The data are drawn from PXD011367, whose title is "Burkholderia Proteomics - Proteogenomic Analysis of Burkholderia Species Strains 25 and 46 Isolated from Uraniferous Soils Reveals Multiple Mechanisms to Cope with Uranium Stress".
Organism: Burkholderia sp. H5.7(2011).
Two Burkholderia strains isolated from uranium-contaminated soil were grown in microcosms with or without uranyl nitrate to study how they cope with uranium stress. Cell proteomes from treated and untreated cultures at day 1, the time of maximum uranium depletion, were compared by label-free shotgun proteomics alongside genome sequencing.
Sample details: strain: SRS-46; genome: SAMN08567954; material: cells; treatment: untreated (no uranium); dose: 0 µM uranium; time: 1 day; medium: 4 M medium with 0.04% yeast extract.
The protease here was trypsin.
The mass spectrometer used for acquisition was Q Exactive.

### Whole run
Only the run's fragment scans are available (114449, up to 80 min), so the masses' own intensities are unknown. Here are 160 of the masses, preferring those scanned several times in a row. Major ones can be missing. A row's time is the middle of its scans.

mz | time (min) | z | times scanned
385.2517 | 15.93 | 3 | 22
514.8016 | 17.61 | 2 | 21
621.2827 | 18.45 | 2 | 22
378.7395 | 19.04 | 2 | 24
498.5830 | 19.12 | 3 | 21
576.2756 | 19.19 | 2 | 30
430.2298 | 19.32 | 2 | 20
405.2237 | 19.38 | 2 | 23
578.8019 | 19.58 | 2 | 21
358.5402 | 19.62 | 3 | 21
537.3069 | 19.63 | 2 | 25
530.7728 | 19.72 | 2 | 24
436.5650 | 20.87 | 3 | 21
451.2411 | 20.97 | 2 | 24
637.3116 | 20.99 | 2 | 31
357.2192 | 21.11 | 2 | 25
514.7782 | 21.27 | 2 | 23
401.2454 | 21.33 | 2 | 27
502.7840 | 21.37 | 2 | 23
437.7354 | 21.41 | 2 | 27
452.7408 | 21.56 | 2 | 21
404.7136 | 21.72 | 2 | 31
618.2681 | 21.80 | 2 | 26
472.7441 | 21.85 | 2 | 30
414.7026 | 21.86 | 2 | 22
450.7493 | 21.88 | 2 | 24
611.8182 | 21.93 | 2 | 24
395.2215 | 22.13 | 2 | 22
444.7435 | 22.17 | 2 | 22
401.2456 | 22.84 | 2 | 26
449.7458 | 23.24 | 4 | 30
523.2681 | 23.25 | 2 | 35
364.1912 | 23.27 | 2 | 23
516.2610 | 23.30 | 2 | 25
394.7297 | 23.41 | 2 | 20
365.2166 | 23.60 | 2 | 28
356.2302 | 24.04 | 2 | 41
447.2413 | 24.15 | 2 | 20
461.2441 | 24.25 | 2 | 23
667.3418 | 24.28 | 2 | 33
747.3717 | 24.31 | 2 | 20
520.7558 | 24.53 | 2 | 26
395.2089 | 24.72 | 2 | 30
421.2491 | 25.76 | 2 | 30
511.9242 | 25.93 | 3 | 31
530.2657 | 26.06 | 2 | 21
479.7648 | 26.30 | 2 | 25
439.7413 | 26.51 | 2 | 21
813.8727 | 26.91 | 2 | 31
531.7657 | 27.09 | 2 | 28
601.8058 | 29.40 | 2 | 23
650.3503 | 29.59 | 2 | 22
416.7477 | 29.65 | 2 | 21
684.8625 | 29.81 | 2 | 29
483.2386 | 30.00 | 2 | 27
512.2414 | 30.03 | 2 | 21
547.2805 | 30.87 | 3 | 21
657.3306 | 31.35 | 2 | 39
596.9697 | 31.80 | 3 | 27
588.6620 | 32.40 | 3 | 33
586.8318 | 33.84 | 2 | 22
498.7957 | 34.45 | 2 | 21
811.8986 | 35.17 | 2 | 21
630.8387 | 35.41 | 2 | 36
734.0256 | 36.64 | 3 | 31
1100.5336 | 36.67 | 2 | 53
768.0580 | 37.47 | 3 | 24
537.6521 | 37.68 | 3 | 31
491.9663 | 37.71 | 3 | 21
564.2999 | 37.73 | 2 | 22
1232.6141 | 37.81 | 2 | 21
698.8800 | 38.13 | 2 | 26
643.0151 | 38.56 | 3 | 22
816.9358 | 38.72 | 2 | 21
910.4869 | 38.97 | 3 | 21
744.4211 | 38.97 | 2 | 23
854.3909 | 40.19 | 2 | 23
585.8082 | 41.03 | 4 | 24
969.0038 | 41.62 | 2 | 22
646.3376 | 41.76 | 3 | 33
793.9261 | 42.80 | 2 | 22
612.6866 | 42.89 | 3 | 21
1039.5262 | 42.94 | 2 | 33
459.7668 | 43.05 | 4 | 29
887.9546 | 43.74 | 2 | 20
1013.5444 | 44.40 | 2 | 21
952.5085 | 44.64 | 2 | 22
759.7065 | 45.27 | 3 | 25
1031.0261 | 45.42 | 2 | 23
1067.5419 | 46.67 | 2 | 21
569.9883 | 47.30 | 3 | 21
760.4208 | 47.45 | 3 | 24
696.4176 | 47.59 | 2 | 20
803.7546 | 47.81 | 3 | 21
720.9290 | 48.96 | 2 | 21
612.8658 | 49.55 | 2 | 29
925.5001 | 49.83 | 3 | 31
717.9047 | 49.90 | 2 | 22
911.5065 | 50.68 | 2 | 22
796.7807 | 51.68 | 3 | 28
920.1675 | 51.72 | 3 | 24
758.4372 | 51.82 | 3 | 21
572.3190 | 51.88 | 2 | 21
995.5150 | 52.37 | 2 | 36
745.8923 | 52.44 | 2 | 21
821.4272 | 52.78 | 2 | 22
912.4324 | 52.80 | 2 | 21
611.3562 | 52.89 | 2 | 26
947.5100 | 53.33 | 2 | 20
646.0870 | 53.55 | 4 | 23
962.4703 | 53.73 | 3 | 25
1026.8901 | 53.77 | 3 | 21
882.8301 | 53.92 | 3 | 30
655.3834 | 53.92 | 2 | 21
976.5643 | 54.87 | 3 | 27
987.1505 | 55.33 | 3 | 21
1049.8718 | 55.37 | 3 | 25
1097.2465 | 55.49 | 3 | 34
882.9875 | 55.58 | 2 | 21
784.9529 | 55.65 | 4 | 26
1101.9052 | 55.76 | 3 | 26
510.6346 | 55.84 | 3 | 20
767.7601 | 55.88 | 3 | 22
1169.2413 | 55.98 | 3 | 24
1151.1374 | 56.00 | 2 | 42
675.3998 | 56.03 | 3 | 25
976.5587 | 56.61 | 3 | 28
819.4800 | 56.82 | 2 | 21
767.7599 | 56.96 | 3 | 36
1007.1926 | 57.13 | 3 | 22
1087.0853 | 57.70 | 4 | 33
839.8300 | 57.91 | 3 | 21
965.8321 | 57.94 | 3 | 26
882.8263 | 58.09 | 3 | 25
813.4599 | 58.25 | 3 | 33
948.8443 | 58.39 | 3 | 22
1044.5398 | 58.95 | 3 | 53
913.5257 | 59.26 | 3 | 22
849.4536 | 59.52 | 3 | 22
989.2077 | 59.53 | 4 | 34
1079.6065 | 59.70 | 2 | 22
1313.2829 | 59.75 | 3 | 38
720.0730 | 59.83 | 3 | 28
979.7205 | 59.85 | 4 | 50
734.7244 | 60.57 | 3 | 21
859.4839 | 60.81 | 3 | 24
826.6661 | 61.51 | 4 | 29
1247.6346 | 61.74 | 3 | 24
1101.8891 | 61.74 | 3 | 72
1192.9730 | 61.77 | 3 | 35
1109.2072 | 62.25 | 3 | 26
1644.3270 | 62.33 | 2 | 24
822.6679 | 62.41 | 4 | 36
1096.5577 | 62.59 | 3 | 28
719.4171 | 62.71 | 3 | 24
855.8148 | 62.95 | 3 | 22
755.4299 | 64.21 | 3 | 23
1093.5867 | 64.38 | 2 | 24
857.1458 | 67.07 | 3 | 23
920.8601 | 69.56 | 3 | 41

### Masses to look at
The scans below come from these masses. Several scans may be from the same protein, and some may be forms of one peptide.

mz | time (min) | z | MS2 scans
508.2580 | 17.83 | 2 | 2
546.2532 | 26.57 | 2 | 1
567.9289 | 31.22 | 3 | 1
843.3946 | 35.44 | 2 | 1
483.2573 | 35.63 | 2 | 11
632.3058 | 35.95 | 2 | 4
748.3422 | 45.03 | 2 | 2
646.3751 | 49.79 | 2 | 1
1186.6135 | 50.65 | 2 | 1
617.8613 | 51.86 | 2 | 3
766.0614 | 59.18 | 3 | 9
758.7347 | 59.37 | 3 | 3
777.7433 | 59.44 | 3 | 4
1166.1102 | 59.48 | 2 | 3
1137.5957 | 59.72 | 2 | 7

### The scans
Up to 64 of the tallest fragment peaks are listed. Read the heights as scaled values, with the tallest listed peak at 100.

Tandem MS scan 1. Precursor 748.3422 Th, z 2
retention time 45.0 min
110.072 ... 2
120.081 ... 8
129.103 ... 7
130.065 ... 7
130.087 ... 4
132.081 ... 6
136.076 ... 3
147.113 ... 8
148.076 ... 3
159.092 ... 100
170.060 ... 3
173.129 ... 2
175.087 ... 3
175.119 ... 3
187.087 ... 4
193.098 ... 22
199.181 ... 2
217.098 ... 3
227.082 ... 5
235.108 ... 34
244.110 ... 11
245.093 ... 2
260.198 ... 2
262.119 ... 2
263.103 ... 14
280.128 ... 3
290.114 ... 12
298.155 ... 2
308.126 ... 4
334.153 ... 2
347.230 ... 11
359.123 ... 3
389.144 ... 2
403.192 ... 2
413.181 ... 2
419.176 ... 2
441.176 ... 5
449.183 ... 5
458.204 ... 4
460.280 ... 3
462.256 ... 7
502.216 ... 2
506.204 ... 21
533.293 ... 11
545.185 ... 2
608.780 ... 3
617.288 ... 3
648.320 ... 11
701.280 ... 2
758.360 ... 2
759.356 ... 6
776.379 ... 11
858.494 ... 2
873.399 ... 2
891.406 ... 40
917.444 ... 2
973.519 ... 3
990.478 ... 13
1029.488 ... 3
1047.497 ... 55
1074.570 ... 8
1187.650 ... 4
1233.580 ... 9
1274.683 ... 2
Leading candidate: DFWGVDQDADSLK
Estimated probability: 99%
Source protein: Peptidase S1 (BGV66_17875, A0ABD6Q1T4, Burkholderia ubonensis) (or a close relative)
Marked peaks:
imm. W 159.092
y10 1047.497
y8 891.406
a2 235.108
b4 506.204
b2 263.103
y9 990.478
y7 776.379
int. WG 244.110
y5 533.293
y3 347.230
y6 648.320
y11 1233.580
imm. F 120.081
y1 147.113
y4 462.256
y1-H2O 129.103
y7-NH3 759.356
b3 449.183
int. WGVD 458.204
y1-NH3 130.087
y11++ 617.288
int. DQD 359.123
y11-NH3++ 608.780
y10-H2O 1029.488
y2 260.198
y8-H2O 873.399
int. FW 334.153
b2-H2O 245.093

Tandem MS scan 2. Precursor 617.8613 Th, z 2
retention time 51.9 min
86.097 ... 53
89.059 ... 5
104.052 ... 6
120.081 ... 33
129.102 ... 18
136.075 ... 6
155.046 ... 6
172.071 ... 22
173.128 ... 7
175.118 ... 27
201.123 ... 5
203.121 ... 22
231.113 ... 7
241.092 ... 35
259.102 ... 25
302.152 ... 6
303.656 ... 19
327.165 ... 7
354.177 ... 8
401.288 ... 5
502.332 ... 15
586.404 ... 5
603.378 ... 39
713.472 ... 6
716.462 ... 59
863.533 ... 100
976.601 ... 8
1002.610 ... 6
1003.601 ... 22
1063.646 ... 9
Leading candidate: GNSLFLTTLLR
Estimated probability: 99%
Source protein: Peptidase S1 (BGV66_17875, A0ABD6Q1T4, Burkholderia ubonensis)
Marked peaks:
y7 863.533
y6 716.462
imm. L/I 86.097
y5 603.378
b3-H2O 241.092
imm. F 120.081
y1 175.118
b3 259.102
b2 172.071
y4 502.332
y9 1063.646
b4-H2O 354.177
int. SL-CO 173.128
b2-NH3 155.046
int. SL 201.123
y3 401.288

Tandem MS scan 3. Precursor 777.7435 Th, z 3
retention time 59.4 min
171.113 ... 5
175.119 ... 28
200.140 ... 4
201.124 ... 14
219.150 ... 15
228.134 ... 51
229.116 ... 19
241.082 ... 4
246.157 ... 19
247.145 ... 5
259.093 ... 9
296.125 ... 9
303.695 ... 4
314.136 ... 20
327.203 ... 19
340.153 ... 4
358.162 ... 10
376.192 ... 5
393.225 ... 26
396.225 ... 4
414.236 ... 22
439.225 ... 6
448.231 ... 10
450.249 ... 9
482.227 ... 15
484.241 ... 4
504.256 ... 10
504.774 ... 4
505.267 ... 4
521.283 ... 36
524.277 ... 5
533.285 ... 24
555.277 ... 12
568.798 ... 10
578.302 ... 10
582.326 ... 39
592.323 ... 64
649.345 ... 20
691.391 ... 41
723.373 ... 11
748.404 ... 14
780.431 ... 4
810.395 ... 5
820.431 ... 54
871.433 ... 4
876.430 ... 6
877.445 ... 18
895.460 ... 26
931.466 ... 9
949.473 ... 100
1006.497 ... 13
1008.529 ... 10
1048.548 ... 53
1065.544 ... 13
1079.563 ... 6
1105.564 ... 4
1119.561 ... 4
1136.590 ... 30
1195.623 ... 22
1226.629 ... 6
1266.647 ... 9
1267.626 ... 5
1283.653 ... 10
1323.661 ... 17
Leading candidate: [+57.0215]-LGVSPAPTDLGAFVEEVAQFAR
Estimated probability: 75%
Other candidates: something else (confidence 25%)
Source protein: Peptidase S1 (BGV66_17875, A0ABD6Q1T4, Burkholderia ubonensis), if the peptide is right
Marked peaks:
y8 949.473
y5 592.323
y7 820.431
y9 1048.548
b2 228.134
y6 691.391
b6 582.326
y4 521.283
b12 1136.590
y1 175.119
y3 393.225
b9 895.460
b4 414.236
y10 1195.623
int. PTD 314.136
b3 327.203
int. DL 229.116
y2 246.157
b9-H2O 877.445
y12 1323.661
int. PAPTD 482.227
int. FV-CO 219.150
int. DL-CO 201.124
b11 1065.544
int. PTDLGA 555.277
b13 1283.653
y4-NH3 504.256
int. VEE 358.162
b10 1008.529
int. PTD-H2O 296.125
int. EE 259.093
y11 1266.647
y8-H2O 931.466
int. FV 247.145
b1 171.113
y3-NH3 376.192
int. VEE-H2O 340.153
a2 200.140
int. PTDLG 484.241
b4-H2O 396.225
int. EE-H2O 241.082
b8 780.431

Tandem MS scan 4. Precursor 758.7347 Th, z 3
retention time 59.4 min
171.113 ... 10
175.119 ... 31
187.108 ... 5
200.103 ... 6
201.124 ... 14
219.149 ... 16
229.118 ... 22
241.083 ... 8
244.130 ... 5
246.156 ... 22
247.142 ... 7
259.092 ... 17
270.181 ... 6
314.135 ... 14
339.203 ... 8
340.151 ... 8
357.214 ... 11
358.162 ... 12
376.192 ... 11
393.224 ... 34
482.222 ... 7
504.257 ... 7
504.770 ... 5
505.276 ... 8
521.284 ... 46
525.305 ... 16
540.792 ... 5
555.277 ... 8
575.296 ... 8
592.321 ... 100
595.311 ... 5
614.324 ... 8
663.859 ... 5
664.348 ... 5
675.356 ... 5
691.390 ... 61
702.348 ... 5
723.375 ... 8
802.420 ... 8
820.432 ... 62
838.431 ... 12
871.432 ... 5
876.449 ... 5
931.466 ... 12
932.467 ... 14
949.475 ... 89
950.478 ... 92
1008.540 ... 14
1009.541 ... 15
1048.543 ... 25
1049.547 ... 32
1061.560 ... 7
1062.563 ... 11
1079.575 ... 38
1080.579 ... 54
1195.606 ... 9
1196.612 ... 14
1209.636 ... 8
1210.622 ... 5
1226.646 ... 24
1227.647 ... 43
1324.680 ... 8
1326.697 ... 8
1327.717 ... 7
Leading candidate: LGVSPAPTDLGAFVEEVAQFAR
Estimated probability: 99%
Source protein: Peptidase S1 (BGV66_17875, A0ABD6Q1T4, Burkholderia ubonensis)
Marked peaks:
y5 592.321
y18-H2O++ 950.478
y8 949.475
y7 820.432
y6 691.390
y4 521.284
b12 1079.575
y3 393.224
y9 iso1 1049.547
y1 175.119
y9 1048.543
b13 1226.646
int. DL 229.118
y2 246.156
int. EE 259.092
b6 525.305
b11 iso1 1009.541
int. PTD 314.135
int. DL-CO 201.124
b11 1008.540
y8-H2O 931.466
int. VEE 358.162
b9 838.431
b4 357.214
b2 171.113
y10 1195.606
int. VEE-H2O 340.151
y5-NH3 575.296
b4-H2O 339.203
int. PTDLGA 555.277
int. EE-H2O 241.083
y7-H2O 802.420
int. PAPTD 482.222
y4-NH3 504.257
b12-H2O 1061.560
b3 270.181
int. AQ 200.103
int. VS 187.108
int. PAPTDL 595.311
int. GVS 244.130

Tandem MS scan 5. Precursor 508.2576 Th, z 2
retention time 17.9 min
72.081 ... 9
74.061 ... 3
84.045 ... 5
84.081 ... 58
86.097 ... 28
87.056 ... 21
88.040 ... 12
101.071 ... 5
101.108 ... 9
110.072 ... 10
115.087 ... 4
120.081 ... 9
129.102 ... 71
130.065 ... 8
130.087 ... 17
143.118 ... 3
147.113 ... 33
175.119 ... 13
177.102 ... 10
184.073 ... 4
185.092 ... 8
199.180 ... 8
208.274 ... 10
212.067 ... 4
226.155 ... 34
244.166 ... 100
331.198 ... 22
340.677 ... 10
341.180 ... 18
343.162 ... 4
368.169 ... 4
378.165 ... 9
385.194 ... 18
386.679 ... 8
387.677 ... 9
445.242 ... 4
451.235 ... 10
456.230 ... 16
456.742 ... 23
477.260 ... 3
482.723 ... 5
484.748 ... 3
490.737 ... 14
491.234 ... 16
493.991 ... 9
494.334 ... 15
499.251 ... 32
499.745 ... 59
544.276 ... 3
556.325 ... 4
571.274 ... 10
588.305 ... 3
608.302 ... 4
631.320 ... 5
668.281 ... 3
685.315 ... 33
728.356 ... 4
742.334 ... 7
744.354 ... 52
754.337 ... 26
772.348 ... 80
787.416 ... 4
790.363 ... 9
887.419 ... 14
Leading candidate: NNRWNSPK
Estimated probability: 99%
Source protein: Peptidase S1 (BGV66_17875, A0ABD6Q1T4, Burkholderia ubonensis)
Marked peaks:
y2 244.166
b6 772.348
y1-H2O 129.102
p-NH3++ 499.745
imm. K-NH3 84.081
a6 744.354
y2-H2O 226.155
y1 147.113
b5 685.315
p-H2O++ 499.251
b6-H2O 754.337
y3 331.198
a1 87.056
b3 385.194
y1-NH3 130.087
y7++ 451.235
b4 571.274
b6-NH3++ 378.165
imm. K 101.108
b6++ 386.679
int. SP 185.092
y5 631.320
b3-NH3 368.169
y4 445.242
b5++ 343.162
b2-NH3 212.067
y6 787.416

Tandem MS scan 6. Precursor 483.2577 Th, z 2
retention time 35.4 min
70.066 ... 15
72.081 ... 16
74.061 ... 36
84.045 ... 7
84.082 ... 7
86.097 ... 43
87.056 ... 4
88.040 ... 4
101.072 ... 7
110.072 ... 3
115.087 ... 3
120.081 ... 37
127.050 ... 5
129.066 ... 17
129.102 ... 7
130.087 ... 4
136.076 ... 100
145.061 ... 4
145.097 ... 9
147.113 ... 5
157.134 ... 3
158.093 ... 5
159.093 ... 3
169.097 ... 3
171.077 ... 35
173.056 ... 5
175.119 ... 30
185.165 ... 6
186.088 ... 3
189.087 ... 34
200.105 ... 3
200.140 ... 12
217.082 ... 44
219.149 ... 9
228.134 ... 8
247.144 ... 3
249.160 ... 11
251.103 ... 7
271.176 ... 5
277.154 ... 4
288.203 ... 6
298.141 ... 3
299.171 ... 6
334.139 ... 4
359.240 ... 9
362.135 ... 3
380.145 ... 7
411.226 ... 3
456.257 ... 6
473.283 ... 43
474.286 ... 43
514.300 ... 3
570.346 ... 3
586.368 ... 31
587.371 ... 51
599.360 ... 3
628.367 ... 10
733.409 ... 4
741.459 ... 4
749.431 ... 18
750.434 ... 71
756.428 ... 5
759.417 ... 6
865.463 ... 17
Leading candidate: TDYLNALR
Estimated probability: 99%
Source protein: Peptidase S1 (BGV66_17875, A0ABD6Q1T4, Burkholderia ubonensis)
Marked peaks:
imm. Y 136.076
b2 217.082
imm. L/I 86.097
y4 473.283
a1 74.061
a2 189.087
y5 586.368
y1 175.119
y6 749.431
int. LN-CO 200.140
int. YL-CO 249.160
y3 359.240
int. LN 228.134
b3 380.145
int. LNA 299.171
y2 288.203
y4-NH3 456.257
y1-NH3 158.093
y2-NH3 271.176
int. YL 277.154
imm. N 87.056
imm. D 88.040
b3-H2O 362.135
int. NA 186.088

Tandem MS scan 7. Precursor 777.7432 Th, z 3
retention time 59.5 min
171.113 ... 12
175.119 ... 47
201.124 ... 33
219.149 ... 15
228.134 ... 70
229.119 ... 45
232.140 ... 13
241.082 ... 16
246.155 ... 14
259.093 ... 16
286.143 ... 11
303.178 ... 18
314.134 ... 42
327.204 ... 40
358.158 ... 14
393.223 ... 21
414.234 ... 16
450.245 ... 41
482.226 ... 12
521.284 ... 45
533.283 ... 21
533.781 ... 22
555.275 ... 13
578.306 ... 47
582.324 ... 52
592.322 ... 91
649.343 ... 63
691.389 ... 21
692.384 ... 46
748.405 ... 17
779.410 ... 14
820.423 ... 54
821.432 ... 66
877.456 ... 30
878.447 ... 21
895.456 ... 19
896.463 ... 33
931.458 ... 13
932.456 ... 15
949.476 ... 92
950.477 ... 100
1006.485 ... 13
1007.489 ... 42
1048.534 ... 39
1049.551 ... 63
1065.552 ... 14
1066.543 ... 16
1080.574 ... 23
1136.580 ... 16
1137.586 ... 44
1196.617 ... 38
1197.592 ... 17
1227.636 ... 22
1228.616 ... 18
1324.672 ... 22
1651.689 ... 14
Compared with scan 4, the neutral mass is about 57.03 Da heavier. Recurring here: that scan's y2, y3, y4, y5, y6, y7, y8 and y9. Moved by the same mass: that scan's b2 to 228.134, b3 to 327.204, b4 to 414.234, b6 to 582.324, b9 to 895.456.
Leading candidate: [+57.0215]-LGVSPAPTDLGAFVEEVAQFAR
Estimated probability: 85%
Other candidates: something else (confidence 15%)
Source protein: Peptidase S1 (BGV66_17875, A0ABD6Q1T4, Burkholderia ubonensis)
Marked peaks:
y18-H2O++ 950.477
y8 949.476
y5 592.322
b2 228.134
y7 820.423
b6 582.324
y1 175.119
y4 521.284
int. DL 229.119
int. PTD 314.134
b3 327.204
y9 1048.534
int. DL-CO 201.124
b9-H2O 877.456
y6 691.389
y3 393.223
b9 895.456
int. EE-H2O 241.082
b12 1136.580
b4 414.234
int. EE 259.093
y8-NH3 932.456
y2 246.155
b11 1065.552
y8-H2O 931.458
int. PTDLGA 555.275
b1 171.113
int. PAPTD 482.226

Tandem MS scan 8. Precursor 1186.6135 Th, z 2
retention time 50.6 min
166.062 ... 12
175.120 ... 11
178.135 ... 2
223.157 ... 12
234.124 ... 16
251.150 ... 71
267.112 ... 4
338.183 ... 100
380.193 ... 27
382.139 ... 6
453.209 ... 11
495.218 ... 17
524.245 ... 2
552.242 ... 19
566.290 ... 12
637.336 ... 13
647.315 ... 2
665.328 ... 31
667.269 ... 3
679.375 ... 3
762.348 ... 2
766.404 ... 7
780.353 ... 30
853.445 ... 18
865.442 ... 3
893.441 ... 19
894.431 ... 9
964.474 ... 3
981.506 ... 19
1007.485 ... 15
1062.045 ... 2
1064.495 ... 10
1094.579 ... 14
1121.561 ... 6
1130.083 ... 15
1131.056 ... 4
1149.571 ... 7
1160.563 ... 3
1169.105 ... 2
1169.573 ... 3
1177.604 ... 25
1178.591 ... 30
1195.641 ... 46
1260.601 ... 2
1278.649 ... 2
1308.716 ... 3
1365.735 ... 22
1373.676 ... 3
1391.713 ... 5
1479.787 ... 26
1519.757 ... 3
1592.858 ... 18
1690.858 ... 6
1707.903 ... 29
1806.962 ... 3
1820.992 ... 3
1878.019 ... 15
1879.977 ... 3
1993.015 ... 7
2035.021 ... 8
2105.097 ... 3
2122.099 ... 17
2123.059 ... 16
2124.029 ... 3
Leading candidate: no reliable match

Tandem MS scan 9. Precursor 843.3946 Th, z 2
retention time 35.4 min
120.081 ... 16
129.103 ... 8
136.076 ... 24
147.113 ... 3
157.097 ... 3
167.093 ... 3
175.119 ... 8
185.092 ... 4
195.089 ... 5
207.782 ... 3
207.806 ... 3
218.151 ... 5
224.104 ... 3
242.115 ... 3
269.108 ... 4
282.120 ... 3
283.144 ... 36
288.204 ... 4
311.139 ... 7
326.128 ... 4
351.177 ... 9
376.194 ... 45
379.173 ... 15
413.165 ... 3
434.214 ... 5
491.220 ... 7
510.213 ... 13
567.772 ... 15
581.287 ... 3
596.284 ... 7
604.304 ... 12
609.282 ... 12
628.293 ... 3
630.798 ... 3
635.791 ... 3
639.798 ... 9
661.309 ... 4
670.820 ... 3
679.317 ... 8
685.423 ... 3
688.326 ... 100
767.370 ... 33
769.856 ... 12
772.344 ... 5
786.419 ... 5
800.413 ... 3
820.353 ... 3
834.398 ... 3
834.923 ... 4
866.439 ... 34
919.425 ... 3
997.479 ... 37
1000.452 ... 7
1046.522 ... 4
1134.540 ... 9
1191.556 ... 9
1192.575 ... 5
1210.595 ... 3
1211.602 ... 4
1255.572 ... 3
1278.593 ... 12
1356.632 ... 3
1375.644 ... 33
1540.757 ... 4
Leading candidate: FYPSGHMVYLDGGSR
Estimated probability: 99%
Source protein: Peptidase S1 (BGV66_17875, A0ABD6Q1T4, Burkholderia ubonensis)
Marked peaks:
y13++ 688.326
y4 376.194
y9 997.479
a2 283.144
y8 866.439
y7 767.370
y13 1375.644
imm. Y 136.076
imm. F 120.081
int. PSGH 379.173
y10++ 567.772
int. PSGHM 510.213
y6 604.304
int. PSGHMV 609.282
y12 1278.593
y14++ 769.856
y11 1191.556
y12++ 639.798
y10 1134.540
y13-H2O++ 679.317
y1 175.119
b2 311.139
y5 491.220
y11++ 596.284
int. GH 195.089
int. PS 185.092
int. HM 269.108
int. GHM 326.128
b7 820.353
b8 919.425
int. SGH 282.120
y12-H2O++ 630.798
int. PSG 242.115
int. GH-CO 167.093
int. PSG-H2O 224.104
int. PS-CO 157.097

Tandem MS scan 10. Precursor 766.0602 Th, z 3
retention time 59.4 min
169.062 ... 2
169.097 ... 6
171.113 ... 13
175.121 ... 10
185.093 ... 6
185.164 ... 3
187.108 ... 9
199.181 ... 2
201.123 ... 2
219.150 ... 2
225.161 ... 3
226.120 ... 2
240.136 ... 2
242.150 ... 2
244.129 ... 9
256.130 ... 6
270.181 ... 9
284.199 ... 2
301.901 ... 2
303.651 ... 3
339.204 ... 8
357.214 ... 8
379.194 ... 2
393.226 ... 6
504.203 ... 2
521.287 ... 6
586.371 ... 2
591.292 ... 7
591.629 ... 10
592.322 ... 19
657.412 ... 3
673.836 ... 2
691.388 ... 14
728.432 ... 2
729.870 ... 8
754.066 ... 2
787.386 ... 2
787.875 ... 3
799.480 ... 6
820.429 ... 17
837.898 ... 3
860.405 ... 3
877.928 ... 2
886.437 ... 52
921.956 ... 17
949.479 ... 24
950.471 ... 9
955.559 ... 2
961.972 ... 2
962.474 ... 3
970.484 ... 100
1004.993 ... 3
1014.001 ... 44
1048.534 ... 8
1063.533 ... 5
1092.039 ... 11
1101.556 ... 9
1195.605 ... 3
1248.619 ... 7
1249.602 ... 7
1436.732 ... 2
Relative to scan 4, the neutral mass is about 21.98 Da heavier. Shared peaks include scan 4's y3, y4, y5, y6, y7, y8, y9 and y10. Shifted by that mass: scan 4's b9 to 860.405, b12 to 1101.556, b13 to 1248.619.
Leading candidate: LGVSPAPTDLGAFVEEVAQFAR plus a sodium ion in place of a proton (+21.982 Da), site not determined
Estimated probability: 90%
Source protein: Peptidase S1 (BGV66_17875, A0ABD6Q1T4, Burkholderia ubonensis)
Marked peaks:
y18++ 970.484
y16++ 886.437
y19++ 1014.001
y8 949.479
y5 592.322
y7 820.429
y17++ 921.956
y6 691.388
b2 171.113
y21++ 1092.039
y1 175.121
int. VS 187.108
int. GVS 244.129
b3 270.181
b12 1101.556
b4 357.214
y9 1048.534
b4-H2O 339.204
b13 1248.619
y11-NH3 1249.602
int. PA 169.097
y4 521.287
int. SP 185.093
y3 393.226
int. SPA 256.130
y20++ 1063.533
y18-NH3++ iso1 962.474
b9 860.405
y15++ 837.898
y10 1195.605
y19-H2O++ 1004.993
y18-NH3++ 961.972
int. LGA 242.150
y14++ 787.386
int. GVS-H2O 226.120
y13 1436.732
y16-NH3++ 877.928
int. PAPTD[+21.9819] 504.203

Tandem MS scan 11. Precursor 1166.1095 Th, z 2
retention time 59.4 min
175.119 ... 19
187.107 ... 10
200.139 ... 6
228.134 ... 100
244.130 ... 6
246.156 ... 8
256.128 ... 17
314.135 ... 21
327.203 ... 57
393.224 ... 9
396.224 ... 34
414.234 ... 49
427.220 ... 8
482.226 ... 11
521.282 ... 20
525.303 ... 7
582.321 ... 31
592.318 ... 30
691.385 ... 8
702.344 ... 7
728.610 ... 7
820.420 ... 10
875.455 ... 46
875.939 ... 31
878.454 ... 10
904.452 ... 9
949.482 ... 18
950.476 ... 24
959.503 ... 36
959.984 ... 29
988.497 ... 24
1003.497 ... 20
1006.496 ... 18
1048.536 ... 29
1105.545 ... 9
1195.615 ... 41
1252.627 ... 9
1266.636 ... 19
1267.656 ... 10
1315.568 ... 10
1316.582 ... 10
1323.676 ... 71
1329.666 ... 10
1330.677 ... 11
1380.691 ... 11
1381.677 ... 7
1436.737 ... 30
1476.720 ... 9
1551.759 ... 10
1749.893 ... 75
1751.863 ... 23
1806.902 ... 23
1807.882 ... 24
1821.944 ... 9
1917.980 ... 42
Same neutral mass as scan 7, in a different charge state and at about the same time. Recurring here: that scan's y2, y3, y4, y5, y6, y7, y8 and y9.
Leading candidate: [+57.0215]-LGVSPAPTDLGAFVEEVAQFAR
Estimated probability: 75%
Other candidates: something else (confidence 25%)
Source protein: Peptidase S1 (BGV66_17875, A0ABD6Q1T4, Burkholderia ubonensis), if the peptide is right
Marked peaks:
b2 228.134
y16 1749.893
y12 1323.676
b3 327.203
b4 414.234
y16++ 875.455
y18 1917.980
y10 1195.615
y18++ 959.503
b4-H2O 396.224
b6 582.321
y5 592.318
y13 1436.737
y9 1048.536
y18-H2O++ 950.476
int. PTD 314.135
y4 521.282
y11 1266.636
y1 175.119
y8 949.482
int. SPA 256.128
int. PAPTD 482.226
y7 820.420
int. VS 187.107
y14 1551.759
y3 393.224
y2 246.156
y6 691.385
int. PTDL 427.220
a2 200.139
int. GVS 244.130

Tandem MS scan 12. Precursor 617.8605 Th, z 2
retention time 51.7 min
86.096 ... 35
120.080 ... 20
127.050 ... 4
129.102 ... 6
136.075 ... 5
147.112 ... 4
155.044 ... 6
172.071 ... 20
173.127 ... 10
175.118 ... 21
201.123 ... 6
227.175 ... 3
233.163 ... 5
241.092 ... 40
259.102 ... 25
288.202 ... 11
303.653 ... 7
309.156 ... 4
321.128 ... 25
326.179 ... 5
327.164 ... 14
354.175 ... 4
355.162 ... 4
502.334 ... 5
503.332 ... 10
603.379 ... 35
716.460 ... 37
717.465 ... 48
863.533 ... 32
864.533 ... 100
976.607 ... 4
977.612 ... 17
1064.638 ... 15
The same precursor as scan 2 and at about the same time. Recurring here: that scan's b2, b3, y1, y4, y5, y6 and y7.
Leading candidate: GNSLFLTTLLR
Estimated probability: 99%
Source protein: Peptidase S1 (BGV66_17875, A0ABD6Q1T4, Burkholderia ubonensis)
Marked peaks:
b3-H2O 241.092
y6 716.460
imm. L/I 86.096
y5 603.379
y7 863.533
b3 259.102
y1 175.118
b2 172.071
imm. F 120.080
y2 288.202
int. SL-CO 173.127
int. SL 201.123
b2-NH3 155.044
y4 502.334
y8 976.607
b4-NH3 355.162
b4-H2O 354.175
int. LL 227.175

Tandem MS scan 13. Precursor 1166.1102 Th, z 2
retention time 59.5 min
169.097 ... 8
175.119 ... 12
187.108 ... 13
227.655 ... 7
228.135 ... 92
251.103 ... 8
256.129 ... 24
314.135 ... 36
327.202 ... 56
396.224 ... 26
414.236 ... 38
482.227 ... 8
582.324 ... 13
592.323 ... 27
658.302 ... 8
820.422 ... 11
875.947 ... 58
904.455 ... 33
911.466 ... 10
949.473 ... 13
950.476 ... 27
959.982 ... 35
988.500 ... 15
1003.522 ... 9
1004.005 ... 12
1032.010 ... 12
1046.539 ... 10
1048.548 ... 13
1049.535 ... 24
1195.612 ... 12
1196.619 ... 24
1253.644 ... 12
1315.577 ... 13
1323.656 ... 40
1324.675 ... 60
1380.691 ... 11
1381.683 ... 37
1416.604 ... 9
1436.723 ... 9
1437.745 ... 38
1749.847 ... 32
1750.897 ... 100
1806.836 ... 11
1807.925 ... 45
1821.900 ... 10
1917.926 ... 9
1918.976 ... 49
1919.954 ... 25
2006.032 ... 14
The same neutral mass as scan 7, in a different charge state and at about the same time. Shared peaks include that scan's b3, b4, b6, y1, y5, y7, y8 and y9.
Leading candidate: [+57.0215]-LGVSPAPTDLGAFVEEVAQFAR
Estimated probability: 75%
Other candidates: something else (confidence 25%)
Source protein: Peptidase S1 (BGV66_17875, A0ABD6Q1T4, Burkholderia ubonensis), if the peptide is right
Marked peaks:
b2 228.135
b3 327.202
y12 1323.656
b4 414.236
int. PTD 314.135
y18-H2O++ 950.476
y5 592.323
b4-H2O 396.224
int. SPA 256.129
b6 582.324
y8 949.473
y9 1048.548
y10 1195.612
y1 175.119
y7 820.422
int. PAPTD 482.227

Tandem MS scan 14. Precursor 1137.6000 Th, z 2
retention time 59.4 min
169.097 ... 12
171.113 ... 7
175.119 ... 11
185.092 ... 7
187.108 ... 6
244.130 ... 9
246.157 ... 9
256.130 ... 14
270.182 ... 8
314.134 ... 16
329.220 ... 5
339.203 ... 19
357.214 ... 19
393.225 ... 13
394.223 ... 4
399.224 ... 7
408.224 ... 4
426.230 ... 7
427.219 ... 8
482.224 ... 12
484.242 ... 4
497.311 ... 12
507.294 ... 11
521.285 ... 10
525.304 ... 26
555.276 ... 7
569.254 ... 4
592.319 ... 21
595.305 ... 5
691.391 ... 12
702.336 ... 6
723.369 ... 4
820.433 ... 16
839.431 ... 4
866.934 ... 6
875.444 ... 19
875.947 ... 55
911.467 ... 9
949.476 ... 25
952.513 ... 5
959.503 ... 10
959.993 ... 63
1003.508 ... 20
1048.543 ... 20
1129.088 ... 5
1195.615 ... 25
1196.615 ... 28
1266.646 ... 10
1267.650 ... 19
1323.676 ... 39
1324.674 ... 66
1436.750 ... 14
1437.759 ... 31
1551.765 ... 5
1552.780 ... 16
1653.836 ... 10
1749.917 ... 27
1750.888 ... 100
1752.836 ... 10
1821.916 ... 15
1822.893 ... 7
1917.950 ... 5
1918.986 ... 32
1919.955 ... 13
The same neutral mass as scan 4, in a different charge state and at about the same time. Shared peaks include that scan's y3, y4, y5, y6, y7, y8, y9 and y10.
Leading candidate: LGVSPAPTDLGAFVEEVAQFAR
Estimated probability: 99%
Source protein: Peptidase S1 (BGV66_17875, A0ABD6Q1T4, Burkholderia ubonensis)
Marked peaks:
y12 1323.676
y10 iso1 1196.615
b6 525.304
y10 1195.615
y8 949.476
y5 592.319
y9 1048.543
b4 357.214
y16++ 875.444
b4-H2O 339.203
int. PTD 314.134
y7 820.433
y13 1436.750
int. SPA 256.130
y3 393.225
y6 691.391
a6 497.311
int. PAPTD 482.224
b6-H2O 507.294
y1 175.119
y11 1266.646
y4 521.285
int. GVS 244.130
y2 246.157
int. PTDL 427.219
b3 270.182
int. PTDLGA 555.276
b2 171.113
y16-NH3++ 866.934
int. PAPTDL 595.305
a4 329.220
p-NH3++ 1129.088
int. PTDLG 484.242

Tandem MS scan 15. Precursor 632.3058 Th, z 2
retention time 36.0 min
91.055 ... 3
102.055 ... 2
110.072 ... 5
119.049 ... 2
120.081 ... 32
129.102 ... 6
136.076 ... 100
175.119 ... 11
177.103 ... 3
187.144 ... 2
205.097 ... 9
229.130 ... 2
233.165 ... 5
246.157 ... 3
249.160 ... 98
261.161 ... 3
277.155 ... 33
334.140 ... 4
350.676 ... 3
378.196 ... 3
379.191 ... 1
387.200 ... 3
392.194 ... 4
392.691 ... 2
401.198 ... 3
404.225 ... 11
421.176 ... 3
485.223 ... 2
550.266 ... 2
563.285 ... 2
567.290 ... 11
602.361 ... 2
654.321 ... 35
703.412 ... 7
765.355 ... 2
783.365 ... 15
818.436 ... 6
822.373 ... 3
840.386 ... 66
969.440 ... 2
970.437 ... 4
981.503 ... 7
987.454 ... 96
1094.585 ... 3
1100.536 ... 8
Leading candidate: YLFGESYGTAR
Estimated probability: 99%
Source protein: Peptidase S1 (BGV66_17875, A0ABD6Q1T4, Burkholderia ubonensis)
Marked peaks:
imm. Y 136.076
a2 249.160
y9 987.454
y8 840.386
y6 654.321
b2 277.155
imm. F 120.081
y7 783.365
y1 175.119
y4 404.225
y5 567.290
int. FG 205.097
y10 1100.536
int. LF-CO 233.165
int. FGE 334.140
int. FG-CO 177.103
y8-H2O 822.373
int. FGES 421.176
y2 246.157
int. LF 261.161
y4-NH3 387.200
y9-H2O 969.440
y7-H2O 765.355
imm. E 102.055
y2-NH3 229.130
y9-H2O++ 485.223
y5-NH3 550.266
Probable co-eluting peptide: KGYVDHTLYDTNSILR, charge 3, m/z 632.33; its peaks: b5 563.285, y5 602.361, y6 703.412, y7 818.436, y8 981.503, y9 1094.585

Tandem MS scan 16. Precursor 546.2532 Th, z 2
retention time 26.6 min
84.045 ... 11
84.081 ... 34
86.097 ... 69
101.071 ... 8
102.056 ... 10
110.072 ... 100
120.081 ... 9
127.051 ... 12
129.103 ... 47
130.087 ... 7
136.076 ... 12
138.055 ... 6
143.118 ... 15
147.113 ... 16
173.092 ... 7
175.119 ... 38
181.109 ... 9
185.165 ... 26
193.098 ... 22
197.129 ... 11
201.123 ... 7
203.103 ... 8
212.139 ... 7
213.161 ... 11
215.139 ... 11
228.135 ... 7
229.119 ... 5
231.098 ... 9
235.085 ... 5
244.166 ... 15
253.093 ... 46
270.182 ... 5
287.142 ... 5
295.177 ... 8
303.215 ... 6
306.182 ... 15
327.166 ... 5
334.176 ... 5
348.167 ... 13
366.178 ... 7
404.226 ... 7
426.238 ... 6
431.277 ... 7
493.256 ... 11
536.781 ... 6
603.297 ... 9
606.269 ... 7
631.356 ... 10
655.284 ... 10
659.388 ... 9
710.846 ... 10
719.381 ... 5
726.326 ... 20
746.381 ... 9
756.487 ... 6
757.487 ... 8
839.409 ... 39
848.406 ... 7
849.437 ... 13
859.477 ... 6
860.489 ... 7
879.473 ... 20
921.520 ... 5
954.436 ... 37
Leading candidate: HDLAAMYDR
Estimated probability: 99%
Source protein: Peptidase S1 (BGV66_17875, A0ABD6Q1T4, Burkholderia ubonensis)
Marked peaks:
imm. H 110.072
imm. L/I 86.097
b2 253.093
y7 839.409
y1 175.119
y8 954.436
y6 726.326
b3-H2O 348.167
imm. Y 136.076
y5 655.284
int. DL-CO 201.123
b3 366.178
int. DL 229.119
b2-H2O 235.085

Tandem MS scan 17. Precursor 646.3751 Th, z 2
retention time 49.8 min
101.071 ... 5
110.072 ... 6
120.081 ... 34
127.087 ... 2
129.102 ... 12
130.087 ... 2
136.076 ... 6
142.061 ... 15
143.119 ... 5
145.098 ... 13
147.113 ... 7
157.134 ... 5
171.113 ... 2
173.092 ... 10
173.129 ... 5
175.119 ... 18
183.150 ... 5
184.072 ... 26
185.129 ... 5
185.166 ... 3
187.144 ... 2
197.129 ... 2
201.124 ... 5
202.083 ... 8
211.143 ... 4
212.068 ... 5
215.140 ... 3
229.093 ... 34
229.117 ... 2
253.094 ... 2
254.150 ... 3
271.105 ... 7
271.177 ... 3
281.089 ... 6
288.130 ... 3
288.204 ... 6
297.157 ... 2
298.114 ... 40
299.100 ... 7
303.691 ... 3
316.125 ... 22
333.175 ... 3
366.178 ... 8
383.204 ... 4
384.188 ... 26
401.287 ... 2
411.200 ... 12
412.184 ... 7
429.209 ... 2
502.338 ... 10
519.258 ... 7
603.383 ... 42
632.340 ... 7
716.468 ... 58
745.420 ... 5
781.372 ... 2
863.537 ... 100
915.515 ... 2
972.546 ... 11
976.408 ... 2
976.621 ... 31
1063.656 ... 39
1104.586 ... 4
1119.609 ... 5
Relative to scan 2, this peptide measures about 57.03 Da heavier. Recurring here: that scan's y1, y3, y4, y5, y6, y7 and y9. Shifted by that mass: that scan's b2 to 229.093, b3 to 316.125.
Leading candidate: [+57.0215]-GNSLFLTTLLR
Estimated probability: 55%
Other candidates: something else (confidence 45%)
Source protein: Peptidase S1 (BGV66_17875, A0ABD6Q1T4, Burkholderia ubonensis), if the peptide is right
Marked peaks:
y7 863.537
y6 716.468
y5 603.383
b3-H2O 298.114
y9 1063.656
b2 229.093
imm. F 120.081
y8 976.621
int. NS-H2O 184.072
b3 316.125
y1 175.119
b4-H2O 411.200
y4 502.338
int. NS 202.083
b3-NH3 299.100
b4-NH3 412.184
y2 288.204
b2-NH3 212.068
int. SL 201.124
int. SL-CO 173.129
y2-NH3 271.177
int. LT 215.140
a3 288.130
y3 401.287
b4 429.209
int. LT-CO 187.144
int. LT-H2O 197.129

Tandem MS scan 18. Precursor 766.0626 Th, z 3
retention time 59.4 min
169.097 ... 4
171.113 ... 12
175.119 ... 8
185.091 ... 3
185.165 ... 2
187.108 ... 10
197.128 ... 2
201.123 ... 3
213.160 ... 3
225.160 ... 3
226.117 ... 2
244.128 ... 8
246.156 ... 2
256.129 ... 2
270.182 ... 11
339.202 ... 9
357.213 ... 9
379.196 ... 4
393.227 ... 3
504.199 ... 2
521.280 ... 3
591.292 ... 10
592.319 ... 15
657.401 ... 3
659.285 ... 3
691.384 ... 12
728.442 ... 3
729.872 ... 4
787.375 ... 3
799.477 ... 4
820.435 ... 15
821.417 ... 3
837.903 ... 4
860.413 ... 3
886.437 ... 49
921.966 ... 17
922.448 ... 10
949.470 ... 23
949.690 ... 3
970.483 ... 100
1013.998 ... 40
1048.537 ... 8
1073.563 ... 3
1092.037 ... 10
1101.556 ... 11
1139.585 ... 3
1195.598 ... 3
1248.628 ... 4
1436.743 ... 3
The same precursor as scan 10 and at about the same time. The peaks in common include scan 10's y13, y14++, y15++, y16++, y17++, y18++, y19++ and y21++.
Leading candidate: LGVSPAPTDLGAFVEEVAQFAR with a sodium ion in place of a proton (+21.982 Da); the site is not settled
Estimated probability: 90%
Source protein: Peptidase S1 (BGV66_17875, A0ABD6Q1T4, Burkholderia ubonensis)
Marked peaks:
y18++ 970.483
y16++ 886.437
y19++ 1013.998
y8 949.470
y17++ 921.966
y7 820.435
y5 592.319
b2 171.113
y6 691.384
b3 270.182
b12 1101.556
int. VS 187.108
y21++ 1092.037
b4-H2O 339.202
b4 357.213
int. GVS 244.128
y9 1048.537
y1 175.119
y15++ 837.903
b13 1248.628
int. PA 169.097
y4 521.280
b9 860.413
y10 1195.598
int. SP 185.091
y14++ 787.375
y13 1436.743
a12 1073.563
y3 393.227
y2 246.156
int. SPA 256.129
int. GVS-H2O 226.117

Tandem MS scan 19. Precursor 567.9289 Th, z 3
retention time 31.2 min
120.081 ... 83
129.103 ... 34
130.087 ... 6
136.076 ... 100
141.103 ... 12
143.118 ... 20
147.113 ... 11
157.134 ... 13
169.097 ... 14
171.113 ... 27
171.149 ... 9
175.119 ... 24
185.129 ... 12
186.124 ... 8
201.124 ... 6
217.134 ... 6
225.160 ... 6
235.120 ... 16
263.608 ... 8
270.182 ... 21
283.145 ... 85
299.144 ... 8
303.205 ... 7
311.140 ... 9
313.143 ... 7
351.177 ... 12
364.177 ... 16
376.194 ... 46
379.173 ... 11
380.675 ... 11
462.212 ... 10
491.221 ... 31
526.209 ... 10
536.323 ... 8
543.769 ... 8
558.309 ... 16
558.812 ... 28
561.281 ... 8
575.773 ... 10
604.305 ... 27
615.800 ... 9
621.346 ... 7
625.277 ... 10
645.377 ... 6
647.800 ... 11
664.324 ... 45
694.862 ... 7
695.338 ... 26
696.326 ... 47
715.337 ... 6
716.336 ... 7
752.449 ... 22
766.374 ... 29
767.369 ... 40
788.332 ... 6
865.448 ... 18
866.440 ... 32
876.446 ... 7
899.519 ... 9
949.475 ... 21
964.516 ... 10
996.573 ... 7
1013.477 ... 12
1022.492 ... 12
Compared with scan 9, the neutral mass is about 15.99 Da heavier. Shared peaks include scan 9's b2, y1, y4, y5, y6, y7 and y8. Shifted by that mass, divided by the ion's charge: scan 9's y9 to 1013.477, y10++ to 575.773, y12++ to 647.800, y13++ to 696.326.
Leading candidate: FYPSGHM[+15.9949]VYLDGGSR
Estimated probability: 99%
Source protein: Peptidase S1 (BGV66_17875, A0ABD6Q1T4, Burkholderia ubonensis)
Marked peaks:
imm. Y 136.076
a2 283.145
imm. F 120.081
y13++ 696.326
y4 376.194
y13-CH4SO++ 664.324
y7 767.369
y8 866.440
y5 491.221
y6 604.305
y1 175.119
y9-CH4SO 949.475
y9 1013.477
y12++ 647.800
int. PSGH 379.173
int. PSGHM[+15.9949]V 625.277
y10++ 575.773
int. PSGHM[+15.9949] 526.209
y12-CH4SO++ 615.800
b2 311.140
y10-CH4SO++ 543.769

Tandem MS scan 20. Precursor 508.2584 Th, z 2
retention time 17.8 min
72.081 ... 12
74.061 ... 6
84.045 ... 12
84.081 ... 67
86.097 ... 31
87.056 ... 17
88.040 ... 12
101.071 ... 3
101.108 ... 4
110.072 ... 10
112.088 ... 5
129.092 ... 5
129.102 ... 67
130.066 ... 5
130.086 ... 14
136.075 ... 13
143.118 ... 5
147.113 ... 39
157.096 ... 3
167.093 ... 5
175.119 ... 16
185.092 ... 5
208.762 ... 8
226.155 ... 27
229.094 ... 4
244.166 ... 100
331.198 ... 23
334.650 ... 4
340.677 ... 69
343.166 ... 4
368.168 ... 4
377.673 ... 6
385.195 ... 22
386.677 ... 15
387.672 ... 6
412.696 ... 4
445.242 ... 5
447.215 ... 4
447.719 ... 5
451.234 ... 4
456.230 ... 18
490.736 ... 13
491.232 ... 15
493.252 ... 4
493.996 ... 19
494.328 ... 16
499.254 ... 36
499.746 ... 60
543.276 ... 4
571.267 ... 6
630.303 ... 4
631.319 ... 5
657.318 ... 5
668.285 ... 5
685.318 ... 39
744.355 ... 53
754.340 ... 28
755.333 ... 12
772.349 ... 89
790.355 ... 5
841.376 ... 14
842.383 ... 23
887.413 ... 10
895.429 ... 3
Same precursor as scan 5 and at about the same time. The peaks in common include that scan's b6, b6++, y1, y2, y3, y4, y5 and y7++.
Leading candidate: NNRWNSPK
Estimated probability: 99%
Source protein: Peptidase S1 (BGV66_17875, A0ABD6Q1T4, Burkholderia ubonensis)
Marked peaks:
y2 244.166
b6 772.349
y1-H2O 129.102
imm. K-NH3 84.081
p-NH3++ 499.746
a6 744.355
b5 685.318
y1 147.113
p-H2O++ 499.254
b6-H2O 754.340
y2-H2O 226.155
y3 331.198
b3 385.195
a1 87.056
b6++ 386.677
y1-NH3 130.086
b6-NH3 755.333
b4 571.267
b6-H2O++ 377.673
a5 657.318
y5 631.319
b5-NH3 668.285
y4 445.242
int. SP 185.092
imm. R-NH3 112.088
imm. K 101.108
y7++ 451.234
a4 543.276
b5-NH3++ 334.650
b5++ 343.166
b2 229.094
b3-NH3 368.168
int. SP-CO 157.096

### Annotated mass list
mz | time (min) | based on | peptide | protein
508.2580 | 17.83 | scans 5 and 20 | NNRWNSPK | Peptidase S1 (A0ABD6Q1T4)
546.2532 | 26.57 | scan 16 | HDLAAMYDR | Peptidase S1 (A0ABD6Q1T4)
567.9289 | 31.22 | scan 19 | FYPSGHM[+15.9949]VYLDGGSR | Peptidase S1 (A0ABD6Q1T4)
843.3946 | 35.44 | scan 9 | FYPSGHMVYLDGGSR | Peptidase S1 (A0ABD6Q1T4)
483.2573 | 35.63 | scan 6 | TDYLNALR | Peptidase S1 (A0ABD6Q1T4)
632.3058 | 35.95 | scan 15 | YLFGESYGTAR | Peptidase S1 (A0ABD6Q1T4)
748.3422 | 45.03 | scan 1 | DFWGVDQDADSLK | Peptidase S1 (A0ABD6Q1T4) (or a close relative)
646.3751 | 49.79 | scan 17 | [+57.0215]-GNSLFLTTLLR (uncertain) | Peptidase S1 (A0ABD6Q1T4), if the peptide is right
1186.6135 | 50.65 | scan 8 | unassigned | -
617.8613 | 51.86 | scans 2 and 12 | GNSLFLTTLLR | Peptidase S1 (A0ABD6Q1T4)
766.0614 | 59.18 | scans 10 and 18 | LGVSPAPTDLGAFVEEVAQFAR + a sodium ion in place of a proton (+21.982 Da) (site open) | Peptidase S1 (A0ABD6Q1T4)
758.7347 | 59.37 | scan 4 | LGVSPAPTDLGAFVEEVAQFAR | Peptidase S1 (A0ABD6Q1T4)
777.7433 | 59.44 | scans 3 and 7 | [+57.0215]-LGVSPAPTDLGAFVEEVAQFAR | Peptidase S1 (A0ABD6Q1T4)
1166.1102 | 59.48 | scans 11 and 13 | [+57.0215]-LGVSPAPTDLGAFVEEVAQFAR (uncertain) | Peptidase S1 (A0ABD6Q1T4), if the peptide is right
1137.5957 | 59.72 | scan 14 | LGVSPAPTDLGAFVEEVAQFAR | Peptidase S1 (A0ABD6Q1T4)

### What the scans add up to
- Scans 1, 2, 4, 5, 6, 7, 9, 10, 12, 14, 15, 16, 18, 19 and 20: 8 peptides of Peptidase S1 (BGV66_17875, A0ABD6Q1T4, Burkholderia ubonensis). These scans cover residues 190-202, 212-230, 280-309, 347-357, 508-522 and 527-535 of its 562 residues. 1 of the peptides could also come from a close relative. Scans 3, 11, 13 and 17 may belong here too.